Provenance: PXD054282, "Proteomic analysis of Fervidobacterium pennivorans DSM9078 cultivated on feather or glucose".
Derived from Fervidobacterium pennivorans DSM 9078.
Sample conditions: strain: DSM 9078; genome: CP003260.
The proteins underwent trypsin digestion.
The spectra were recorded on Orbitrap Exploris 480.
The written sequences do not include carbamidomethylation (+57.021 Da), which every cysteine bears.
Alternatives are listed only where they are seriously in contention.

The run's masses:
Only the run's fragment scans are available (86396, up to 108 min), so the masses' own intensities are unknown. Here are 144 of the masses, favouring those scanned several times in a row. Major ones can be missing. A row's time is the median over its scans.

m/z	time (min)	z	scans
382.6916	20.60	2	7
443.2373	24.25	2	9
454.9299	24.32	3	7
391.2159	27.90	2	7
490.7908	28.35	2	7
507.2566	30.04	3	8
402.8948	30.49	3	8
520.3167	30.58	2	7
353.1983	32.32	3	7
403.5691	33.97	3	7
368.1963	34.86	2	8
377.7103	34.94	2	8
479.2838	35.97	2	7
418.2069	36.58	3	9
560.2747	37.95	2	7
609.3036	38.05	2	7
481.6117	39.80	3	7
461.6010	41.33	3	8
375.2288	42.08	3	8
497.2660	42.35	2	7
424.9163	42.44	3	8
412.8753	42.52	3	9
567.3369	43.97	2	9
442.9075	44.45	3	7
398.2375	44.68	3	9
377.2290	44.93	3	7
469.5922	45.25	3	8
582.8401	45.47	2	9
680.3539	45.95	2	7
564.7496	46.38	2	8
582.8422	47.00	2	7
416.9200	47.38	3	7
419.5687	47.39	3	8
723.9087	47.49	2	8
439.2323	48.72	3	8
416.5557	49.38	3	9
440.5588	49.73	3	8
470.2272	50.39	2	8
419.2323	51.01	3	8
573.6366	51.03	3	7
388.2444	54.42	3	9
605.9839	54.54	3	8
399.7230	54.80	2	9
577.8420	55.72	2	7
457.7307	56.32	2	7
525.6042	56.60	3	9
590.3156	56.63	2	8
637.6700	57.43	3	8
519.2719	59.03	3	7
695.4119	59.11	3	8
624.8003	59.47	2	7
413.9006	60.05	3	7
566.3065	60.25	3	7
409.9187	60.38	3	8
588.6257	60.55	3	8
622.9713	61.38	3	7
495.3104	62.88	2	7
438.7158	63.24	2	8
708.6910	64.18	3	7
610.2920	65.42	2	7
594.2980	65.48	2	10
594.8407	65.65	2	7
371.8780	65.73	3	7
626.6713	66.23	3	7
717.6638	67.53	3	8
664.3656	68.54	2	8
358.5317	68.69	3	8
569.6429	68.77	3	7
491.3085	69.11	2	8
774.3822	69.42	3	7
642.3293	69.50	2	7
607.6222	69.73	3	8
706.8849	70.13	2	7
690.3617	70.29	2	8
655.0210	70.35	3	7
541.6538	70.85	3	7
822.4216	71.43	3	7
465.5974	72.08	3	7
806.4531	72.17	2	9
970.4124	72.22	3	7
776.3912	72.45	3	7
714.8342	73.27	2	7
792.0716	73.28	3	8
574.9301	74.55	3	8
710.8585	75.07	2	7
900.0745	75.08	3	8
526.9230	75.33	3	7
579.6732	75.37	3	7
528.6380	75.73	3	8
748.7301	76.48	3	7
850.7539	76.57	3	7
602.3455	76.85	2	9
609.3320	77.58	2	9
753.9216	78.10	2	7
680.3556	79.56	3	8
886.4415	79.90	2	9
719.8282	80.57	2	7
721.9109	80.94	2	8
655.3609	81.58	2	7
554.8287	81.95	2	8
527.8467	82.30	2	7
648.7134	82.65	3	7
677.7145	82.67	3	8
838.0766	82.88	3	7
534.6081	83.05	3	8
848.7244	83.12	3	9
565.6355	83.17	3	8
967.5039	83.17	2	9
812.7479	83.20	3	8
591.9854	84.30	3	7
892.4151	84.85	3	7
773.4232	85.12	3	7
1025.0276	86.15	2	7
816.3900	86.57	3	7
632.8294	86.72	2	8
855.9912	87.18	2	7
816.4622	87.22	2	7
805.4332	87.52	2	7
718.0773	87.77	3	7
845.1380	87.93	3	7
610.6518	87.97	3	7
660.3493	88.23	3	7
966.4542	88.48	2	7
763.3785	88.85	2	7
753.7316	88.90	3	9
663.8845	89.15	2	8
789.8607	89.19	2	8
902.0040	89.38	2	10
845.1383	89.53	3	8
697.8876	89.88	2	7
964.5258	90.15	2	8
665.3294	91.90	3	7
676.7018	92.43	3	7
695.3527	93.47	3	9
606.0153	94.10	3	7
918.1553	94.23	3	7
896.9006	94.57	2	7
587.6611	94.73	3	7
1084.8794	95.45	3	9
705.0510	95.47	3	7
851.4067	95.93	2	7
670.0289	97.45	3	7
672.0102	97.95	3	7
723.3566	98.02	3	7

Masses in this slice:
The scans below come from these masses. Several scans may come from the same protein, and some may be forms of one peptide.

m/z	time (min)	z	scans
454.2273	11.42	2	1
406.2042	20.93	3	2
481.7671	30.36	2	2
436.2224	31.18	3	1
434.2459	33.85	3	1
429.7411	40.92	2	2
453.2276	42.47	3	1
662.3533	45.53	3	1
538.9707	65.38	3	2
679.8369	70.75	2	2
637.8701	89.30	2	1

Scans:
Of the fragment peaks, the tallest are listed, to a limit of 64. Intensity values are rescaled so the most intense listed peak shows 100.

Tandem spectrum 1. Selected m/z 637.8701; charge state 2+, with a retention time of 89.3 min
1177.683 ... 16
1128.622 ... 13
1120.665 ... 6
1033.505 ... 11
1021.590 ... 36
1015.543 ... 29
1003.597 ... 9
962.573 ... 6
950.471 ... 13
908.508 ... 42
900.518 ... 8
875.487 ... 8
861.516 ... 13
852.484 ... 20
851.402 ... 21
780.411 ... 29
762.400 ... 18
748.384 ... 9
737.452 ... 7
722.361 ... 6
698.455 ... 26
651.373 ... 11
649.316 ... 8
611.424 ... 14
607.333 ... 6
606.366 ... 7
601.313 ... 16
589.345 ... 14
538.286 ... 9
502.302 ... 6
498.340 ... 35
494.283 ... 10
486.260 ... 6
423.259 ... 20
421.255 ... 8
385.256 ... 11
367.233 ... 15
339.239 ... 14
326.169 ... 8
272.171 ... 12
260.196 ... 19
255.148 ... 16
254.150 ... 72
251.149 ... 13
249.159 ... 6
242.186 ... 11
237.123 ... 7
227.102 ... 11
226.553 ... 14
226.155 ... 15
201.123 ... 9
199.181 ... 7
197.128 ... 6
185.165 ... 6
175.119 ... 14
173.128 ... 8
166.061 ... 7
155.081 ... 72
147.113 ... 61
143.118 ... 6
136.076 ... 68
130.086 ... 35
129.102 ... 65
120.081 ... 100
Putative IDs: no confident match
Some peaks fit a peptide that may have been co-isolated: AVLHWDEVTYSIIIPR/3 at m/z 638.02, with 175.119: y_1 | 272.171: y_2 | 385.256: y_3 | 421.255: b_4 | 498.340: y_4 | 607.333: b_5 | 611.424: y_5 | 698.455: y_6 | 722.361: b_6 | 851.402: b_7 | 861.516: y_7 | 950.471: b_8 | 962.573: y_8

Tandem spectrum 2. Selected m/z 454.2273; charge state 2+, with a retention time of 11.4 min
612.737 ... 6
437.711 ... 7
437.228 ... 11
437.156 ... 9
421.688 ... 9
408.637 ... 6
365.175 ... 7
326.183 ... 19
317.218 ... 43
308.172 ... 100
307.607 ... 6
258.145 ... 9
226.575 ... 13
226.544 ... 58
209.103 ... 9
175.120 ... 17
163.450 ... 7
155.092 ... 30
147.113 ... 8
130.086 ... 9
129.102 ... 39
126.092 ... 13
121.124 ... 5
Putative IDs: unknown

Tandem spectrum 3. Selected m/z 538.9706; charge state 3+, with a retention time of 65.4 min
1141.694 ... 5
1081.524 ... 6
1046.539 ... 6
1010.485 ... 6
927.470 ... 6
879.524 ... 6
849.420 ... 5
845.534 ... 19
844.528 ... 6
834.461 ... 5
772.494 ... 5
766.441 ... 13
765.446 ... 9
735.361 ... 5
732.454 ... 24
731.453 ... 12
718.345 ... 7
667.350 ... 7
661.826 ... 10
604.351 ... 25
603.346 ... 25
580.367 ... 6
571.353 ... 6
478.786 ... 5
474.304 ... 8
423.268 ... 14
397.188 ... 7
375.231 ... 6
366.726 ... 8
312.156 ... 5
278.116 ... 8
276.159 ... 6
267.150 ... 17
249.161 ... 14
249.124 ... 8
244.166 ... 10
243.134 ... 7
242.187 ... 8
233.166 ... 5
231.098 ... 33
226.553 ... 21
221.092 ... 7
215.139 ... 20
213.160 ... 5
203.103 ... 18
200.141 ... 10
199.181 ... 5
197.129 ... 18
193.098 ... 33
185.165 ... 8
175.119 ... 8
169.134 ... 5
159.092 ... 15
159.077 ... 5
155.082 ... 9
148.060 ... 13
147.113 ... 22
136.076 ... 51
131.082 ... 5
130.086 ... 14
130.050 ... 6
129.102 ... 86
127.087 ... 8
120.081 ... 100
Putative IDs: unidentified

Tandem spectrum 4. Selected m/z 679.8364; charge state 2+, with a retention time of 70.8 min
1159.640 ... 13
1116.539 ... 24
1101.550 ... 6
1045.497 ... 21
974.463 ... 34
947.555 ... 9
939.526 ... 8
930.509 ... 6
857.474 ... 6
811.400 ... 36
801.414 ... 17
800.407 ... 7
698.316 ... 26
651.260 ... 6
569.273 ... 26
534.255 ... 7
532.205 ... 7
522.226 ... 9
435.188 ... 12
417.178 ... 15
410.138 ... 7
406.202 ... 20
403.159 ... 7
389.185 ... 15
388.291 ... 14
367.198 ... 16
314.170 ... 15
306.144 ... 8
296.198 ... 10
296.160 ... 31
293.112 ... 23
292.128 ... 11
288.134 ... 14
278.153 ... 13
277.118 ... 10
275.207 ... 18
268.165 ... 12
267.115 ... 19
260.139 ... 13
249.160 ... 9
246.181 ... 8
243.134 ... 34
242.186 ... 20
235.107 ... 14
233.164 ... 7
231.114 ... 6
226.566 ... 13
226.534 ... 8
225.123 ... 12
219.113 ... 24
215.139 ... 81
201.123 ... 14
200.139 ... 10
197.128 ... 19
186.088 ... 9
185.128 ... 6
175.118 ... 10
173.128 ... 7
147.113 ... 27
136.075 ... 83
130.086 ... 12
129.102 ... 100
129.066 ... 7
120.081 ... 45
Putative IDs:
1. ELAAYLEYQMK (99%)
Source protein: Xaa-Pro aminopeptidase (Ferpe_0658, H9UB94)
Fragment annotation: 147.113: y_1 | 278.153: y_2 | 569.273: y_4 | 698.316: y_5 | 811.400: y_6 | 406.202: y_6++ | 974.463: y_7 | 1045.497: y_8 | 1116.539: y_9 | 243.134: b_2 | 314.170: b_3 | 129.102: y_1-H2O | 130.086: y_1-NH3 | 389.185: y_3-NH3 | 225.123: b_2-H2O | 296.160: b_3-H2O | 367.198: b_4-H2O | 215.139: a_2 | 185.128: int. LA | 235.107: int. AY | 292.128: int. YQ | 293.112: int. EY | 306.144: int. AAY | 534.255: int. LEYQ | 136.075: imm Y

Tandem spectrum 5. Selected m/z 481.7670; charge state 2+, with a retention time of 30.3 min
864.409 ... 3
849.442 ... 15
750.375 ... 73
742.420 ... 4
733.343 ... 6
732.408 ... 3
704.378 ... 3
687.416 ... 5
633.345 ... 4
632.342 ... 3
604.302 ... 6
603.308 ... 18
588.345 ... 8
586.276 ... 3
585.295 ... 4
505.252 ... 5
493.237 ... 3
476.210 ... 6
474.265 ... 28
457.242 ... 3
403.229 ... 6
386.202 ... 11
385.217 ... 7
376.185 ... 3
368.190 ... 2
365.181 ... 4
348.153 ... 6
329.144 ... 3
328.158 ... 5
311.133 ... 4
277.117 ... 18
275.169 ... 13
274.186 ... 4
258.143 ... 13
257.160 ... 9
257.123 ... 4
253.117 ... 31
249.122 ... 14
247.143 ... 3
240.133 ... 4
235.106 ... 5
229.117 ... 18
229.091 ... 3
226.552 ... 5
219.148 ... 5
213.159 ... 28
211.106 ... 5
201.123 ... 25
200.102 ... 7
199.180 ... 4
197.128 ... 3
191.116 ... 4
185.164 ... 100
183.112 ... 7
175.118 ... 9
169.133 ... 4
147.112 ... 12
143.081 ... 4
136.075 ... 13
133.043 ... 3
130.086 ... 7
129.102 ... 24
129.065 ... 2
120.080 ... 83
Putative IDs:
1. IVFEAQQK (99%)
Source protein: Xaa-Pro aminopeptidase (Ferpe_0658, H9UB94)
Fragment annotation: 147.112: y_1 | 275.169: y_2 | 403.229: y_3 | 474.265: y_4 | 603.308: y_5 | 750.375: y_6 | 849.442: y_7 | 213.159: b_2 | 129.102: y_1-H2O | 130.086: y_1-NH3 | 257.160: y_2-H2O | 258.143: y_2-NH3 | 385.217: y_3-H2O | 386.202: y_3-NH3 | 457.242: y_4-NH3 | 585.295: y_5-H2O | 586.276: y_5-NH3 | 733.343: y_6-NH3 | 185.164: a_2 | 200.102: int. AQ | 219.148: int. VF-CO | 247.143: int. VF | 249.122: int. FE-CO | 257.123: int. QQ | 277.117: int. FE | 311.133: int. EAQ-H2O | 328.158: int. AQQ | 329.144: int. EAQ | 348.153: int. FEA | 376.185: int. VFE | 476.210: int. FEAQ | 120.080: imm F

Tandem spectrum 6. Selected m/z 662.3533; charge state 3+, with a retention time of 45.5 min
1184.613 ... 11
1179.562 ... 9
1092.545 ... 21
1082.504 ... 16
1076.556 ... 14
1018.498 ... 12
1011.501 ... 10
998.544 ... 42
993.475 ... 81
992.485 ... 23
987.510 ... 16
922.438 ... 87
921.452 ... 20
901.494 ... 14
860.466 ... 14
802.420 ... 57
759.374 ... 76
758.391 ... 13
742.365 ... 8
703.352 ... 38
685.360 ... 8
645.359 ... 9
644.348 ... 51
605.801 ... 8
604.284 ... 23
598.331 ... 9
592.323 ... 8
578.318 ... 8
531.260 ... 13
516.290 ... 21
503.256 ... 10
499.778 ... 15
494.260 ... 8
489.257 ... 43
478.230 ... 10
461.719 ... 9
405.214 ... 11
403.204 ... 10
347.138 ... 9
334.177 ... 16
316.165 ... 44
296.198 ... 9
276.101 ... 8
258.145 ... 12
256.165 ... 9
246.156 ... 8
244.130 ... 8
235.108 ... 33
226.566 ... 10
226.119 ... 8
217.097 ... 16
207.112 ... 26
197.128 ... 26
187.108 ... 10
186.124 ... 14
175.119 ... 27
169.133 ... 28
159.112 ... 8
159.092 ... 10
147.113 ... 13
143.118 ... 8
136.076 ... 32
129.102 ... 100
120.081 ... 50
Putative IDs:
1. ASDKTIGKGEPVVVDWGAR (99%)
Source protein: Xaa-Pro aminopeptidase (Ferpe_0658, H9UB94)
Fragment annotation: 175.119: y_1 | 246.156: y_2 | 489.257: y_4 | 604.284: y_5 | 703.352: y_6 | 802.420: y_7 | 901.494: y_8 | 998.544: y_9 | 499.778: y_9++ | 1184.613: y_11 | 685.360: y_13++ | 987.510: b_10 | 494.260: b_10++ | 592.323: b_12++ | 296.198: int. PVV | 159.092: imm W

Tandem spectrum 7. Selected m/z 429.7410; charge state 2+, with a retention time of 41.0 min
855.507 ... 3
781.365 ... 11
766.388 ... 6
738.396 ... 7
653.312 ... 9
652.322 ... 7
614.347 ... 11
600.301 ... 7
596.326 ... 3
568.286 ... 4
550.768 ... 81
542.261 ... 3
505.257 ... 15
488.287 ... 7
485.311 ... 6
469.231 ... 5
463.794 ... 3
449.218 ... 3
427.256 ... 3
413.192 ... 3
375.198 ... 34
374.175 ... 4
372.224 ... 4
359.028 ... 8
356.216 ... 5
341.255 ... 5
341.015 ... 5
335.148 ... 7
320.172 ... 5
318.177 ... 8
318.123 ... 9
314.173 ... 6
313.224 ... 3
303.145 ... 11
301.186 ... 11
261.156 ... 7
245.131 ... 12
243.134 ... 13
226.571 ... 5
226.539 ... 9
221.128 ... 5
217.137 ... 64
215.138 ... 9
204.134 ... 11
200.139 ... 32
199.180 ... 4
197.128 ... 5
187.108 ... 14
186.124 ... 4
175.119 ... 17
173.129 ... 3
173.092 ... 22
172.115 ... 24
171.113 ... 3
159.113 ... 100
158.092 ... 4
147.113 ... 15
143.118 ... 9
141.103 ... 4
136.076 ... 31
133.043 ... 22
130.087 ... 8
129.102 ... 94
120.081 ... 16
Putative IDs:
1. MLEIAKPG (75%)
2. something else (25%)
Source protein: Xaa-Pro aminopeptidase (Ferpe_0658, H9UB94), if the peptide is right
Fragment annotation: 173.092: y_2 | 301.186: y_3 | 372.224: y_4 | 485.311: y_5 | 614.347: y_6 | 245.131: b_2 | 374.175: b_3 | 217.137: a_2

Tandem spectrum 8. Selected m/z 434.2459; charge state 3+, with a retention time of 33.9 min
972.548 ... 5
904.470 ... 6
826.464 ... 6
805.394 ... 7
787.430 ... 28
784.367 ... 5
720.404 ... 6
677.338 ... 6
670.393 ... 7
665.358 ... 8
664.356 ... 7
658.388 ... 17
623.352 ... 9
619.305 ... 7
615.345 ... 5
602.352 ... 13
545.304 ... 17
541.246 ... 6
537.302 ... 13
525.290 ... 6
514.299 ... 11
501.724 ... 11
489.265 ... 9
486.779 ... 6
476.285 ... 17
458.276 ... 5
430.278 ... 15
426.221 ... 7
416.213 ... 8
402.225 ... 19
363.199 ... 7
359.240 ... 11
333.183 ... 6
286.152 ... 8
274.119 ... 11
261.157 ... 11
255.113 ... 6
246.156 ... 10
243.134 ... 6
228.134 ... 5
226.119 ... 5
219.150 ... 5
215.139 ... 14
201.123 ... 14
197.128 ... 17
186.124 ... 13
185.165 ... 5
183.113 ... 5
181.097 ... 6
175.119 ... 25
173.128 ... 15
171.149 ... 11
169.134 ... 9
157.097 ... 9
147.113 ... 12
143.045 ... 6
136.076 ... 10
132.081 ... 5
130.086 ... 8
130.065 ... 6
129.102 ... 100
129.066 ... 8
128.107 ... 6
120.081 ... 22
Putative IDs:
1. AGVTGKEIDAIAR (99%)
Source protein: Xaa-Pro aminopeptidase (Ferpe_0658, H9UB94)
Fragment annotation: 175.119: y_1 | 246.156: y_2 | 359.240: y_3 | 430.278: y_4 | 545.304: y_5 | 658.388: y_6 | 787.430: y_7 | 972.548: y_9 | 486.779: y_9++ | 537.302: y_10++ | 615.345: y_12++ | 129.066: b_2 | 228.134: b_3 | 514.299: b_6 | 416.213: int. TGKE
Likely also present: M[+15.9949]PFLSTR/2 at m/z 434.22, with 363.199: y_3 | 476.285: y_4 | 623.352: y_5 | 720.404: y_6

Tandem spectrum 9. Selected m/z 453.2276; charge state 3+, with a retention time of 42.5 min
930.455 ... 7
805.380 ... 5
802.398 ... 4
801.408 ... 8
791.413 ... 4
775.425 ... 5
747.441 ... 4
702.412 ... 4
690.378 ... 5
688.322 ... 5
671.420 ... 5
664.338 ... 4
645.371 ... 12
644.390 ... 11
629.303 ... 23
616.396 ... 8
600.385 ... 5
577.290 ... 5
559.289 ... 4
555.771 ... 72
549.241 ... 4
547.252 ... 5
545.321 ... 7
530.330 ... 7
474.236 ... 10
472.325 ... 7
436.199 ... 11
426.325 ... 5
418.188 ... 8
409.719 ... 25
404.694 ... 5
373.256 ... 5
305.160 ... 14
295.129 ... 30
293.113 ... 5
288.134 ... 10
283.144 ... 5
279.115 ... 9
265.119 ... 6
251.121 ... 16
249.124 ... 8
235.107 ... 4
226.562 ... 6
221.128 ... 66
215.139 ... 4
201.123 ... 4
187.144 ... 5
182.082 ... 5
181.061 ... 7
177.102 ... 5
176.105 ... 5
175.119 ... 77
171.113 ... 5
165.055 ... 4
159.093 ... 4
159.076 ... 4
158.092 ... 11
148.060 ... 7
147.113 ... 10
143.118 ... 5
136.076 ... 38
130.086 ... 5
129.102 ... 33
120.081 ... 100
Putative IDs: no reliable match

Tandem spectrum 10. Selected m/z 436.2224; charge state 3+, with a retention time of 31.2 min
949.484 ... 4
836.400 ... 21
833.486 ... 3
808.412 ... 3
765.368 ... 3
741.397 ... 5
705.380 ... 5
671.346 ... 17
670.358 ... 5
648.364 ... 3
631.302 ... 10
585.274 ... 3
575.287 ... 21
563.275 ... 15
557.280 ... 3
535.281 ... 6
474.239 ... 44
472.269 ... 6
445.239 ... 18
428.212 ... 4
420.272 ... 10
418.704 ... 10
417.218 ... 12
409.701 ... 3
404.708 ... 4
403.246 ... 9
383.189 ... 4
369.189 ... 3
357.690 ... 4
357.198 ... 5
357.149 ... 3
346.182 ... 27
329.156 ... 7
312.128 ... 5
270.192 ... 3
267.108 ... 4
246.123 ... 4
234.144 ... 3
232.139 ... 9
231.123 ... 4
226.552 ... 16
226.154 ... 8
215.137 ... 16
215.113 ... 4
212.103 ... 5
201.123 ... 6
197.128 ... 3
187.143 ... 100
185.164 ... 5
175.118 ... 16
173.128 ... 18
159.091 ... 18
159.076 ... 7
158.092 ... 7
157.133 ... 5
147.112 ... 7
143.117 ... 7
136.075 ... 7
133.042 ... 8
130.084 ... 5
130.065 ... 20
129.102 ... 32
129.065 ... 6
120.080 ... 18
Putative IDs:
1. RVFCIGEPNSK (80%)
2. something else (20%)
Source protein: Xaa-Pro aminopeptidase (Ferpe_0658, H9UB94), if the peptide is right
Fragment annotation: 147.112: y_1 | 234.144: y_2 | 445.239: y_4 | 631.302: y_6 | 403.246: b_3 | 563.275: b_4 | 129.102: y_1-H2O | 130.084: y_1-NH3 | 428.212: y_4-NH3 | 120.080: b_2-NH3++ | 535.281: a_4 | 133.042: imm C(cam)

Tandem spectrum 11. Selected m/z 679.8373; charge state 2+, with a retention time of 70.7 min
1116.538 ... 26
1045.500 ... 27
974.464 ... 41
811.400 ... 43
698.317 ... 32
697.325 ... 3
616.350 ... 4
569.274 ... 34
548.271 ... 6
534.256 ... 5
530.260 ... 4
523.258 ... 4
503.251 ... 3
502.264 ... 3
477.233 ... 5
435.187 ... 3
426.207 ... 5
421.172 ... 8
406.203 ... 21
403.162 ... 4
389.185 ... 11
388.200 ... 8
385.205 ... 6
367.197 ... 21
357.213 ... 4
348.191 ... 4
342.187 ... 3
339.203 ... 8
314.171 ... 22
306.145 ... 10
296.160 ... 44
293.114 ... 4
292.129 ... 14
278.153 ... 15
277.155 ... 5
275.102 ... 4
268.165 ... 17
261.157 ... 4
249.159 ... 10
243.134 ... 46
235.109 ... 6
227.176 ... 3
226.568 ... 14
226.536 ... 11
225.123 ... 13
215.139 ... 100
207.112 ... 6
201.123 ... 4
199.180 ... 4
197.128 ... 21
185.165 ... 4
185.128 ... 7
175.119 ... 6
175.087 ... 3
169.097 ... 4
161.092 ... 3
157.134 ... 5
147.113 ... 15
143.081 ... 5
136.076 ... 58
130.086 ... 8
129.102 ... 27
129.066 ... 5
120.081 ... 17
Same precursor as scan 4 and at about the same time. Recurring here: scan 4's y_2, y_4, y_5, y_6, y_6++, y_7, y_8 and y_9.
Putative IDs:
1. ELAAYLEYQMK (99%)
Source protein: Xaa-Pro aminopeptidase (Ferpe_0658, H9UB94)
Fragment annotation: 147.113: y_1 | 278.153: y_2 | 569.274: y_4 | 698.317: y_5 | 811.400: y_6 | 406.203: y_6++ | 974.464: y_7 | 1045.500: y_8 | 523.258: y_8++ | 1116.538: y_9 | 243.134: b_2 | 314.171: b_3 | 385.205: b_4 | 548.271: b_5 | 129.102: y_1-H2O | 130.086: y_1-NH3 | 388.200: y_3-H2O | 389.185: y_3-NH3 | 225.123: b_2-H2O | 296.160: b_3-H2O | 367.197: b_4-H2O | 530.260: b_5-H2O | 215.139: a_2 | 357.213: a_4 | 143.081: int. AA | 157.134: int. LA-CO | 185.128: int. LA | 207.112: int. AY-CO | 235.109: int. AY | 249.159: int. YL-CO | 275.102: int. EY-H2O | 277.155: int. YL | 292.129: int. YQ | 293.114: int. EY | 306.145: int. AAY | 348.191: int. AYL | 403.162: int. EYQ-H2O | 421.172: int. EYQ | 477.233: int. AYLE | 534.256: int. LEYQ | 136.076: imm Y

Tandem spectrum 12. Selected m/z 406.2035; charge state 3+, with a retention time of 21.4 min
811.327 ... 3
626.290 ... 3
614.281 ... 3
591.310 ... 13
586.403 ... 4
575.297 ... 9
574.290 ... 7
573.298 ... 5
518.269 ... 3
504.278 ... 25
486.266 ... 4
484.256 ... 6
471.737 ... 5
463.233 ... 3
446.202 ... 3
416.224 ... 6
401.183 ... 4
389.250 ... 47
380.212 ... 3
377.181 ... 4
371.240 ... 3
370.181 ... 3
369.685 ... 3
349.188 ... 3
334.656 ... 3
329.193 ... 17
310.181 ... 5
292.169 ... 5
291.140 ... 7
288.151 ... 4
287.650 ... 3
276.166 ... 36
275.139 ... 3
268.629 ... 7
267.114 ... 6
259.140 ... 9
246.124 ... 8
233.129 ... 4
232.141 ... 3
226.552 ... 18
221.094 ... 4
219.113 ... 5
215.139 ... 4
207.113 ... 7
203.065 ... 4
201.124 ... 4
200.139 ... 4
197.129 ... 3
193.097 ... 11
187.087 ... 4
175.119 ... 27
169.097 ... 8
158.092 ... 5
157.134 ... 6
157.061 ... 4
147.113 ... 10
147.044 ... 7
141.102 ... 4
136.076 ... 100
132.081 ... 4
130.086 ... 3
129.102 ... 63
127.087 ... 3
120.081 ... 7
Putative IDs:
1. YKGYNSDLTR (98%)
Source protein: Xaa-Pro aminopeptidase (Ferpe_0658, H9UB94)
Fragment annotation: 175.119: y_1 | 276.166: y_2 | 389.250: y_3 | 504.278: y_4 | 591.310: y_5 | 292.169: b_2 | 349.188: b_3 | 626.290: b_5 | 158.092: y_1-NH3 | 259.140: y_2-NH3 | 371.240: y_3-H2O | 486.266: y_4-H2O | 573.298: y_5-H2O | 518.269: y_9-H2O++ | 275.139: b_2-NH3 | 811.327: b_7-NH3 | 193.097: int. GY-CO | 197.129: int. LT-H2O | 203.065: int. SD | 215.139: int. LT | 221.094: int. GY | 463.233: int. KGYN | 136.076: imm Y

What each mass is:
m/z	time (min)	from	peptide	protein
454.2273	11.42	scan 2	unknown	-
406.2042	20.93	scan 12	YKGYNSDLTR	Xaa-Pro aminopeptidase (H9UB94)
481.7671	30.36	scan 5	IVFEAQQK	Xaa-Pro aminopeptidase (H9UB94)
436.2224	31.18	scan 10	RVFCIGEPNSK (uncertain)	Xaa-Pro aminopeptidase (H9UB94), if the peptide is right
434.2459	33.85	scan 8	AGVTGKEIDAIAR	Xaa-Pro aminopeptidase (H9UB94)
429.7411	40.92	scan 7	MLEIAKPG (uncertain)	Xaa-Pro aminopeptidase (H9UB94), if the peptide is right
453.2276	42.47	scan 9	unknown	-
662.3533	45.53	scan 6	ASDKTIGKGEPVVVDWGAR	Xaa-Pro aminopeptidase (H9UB94)
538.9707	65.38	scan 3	unknown	-
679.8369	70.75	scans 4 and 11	ELAAYLEYQMK	Xaa-Pro aminopeptidase (H9UB94)
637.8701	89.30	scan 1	unknown	-

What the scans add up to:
- Scans 4, 5, 6, 8, 11 and 12: 5 peptides of Xaa-Pro aminopeptidase (Ferpe_0658, H9UB94). These scans cover residues 173-183, 209-237, 254-261 and 268-280 of its 364 residues. Scans 7 and 10 may belong here too.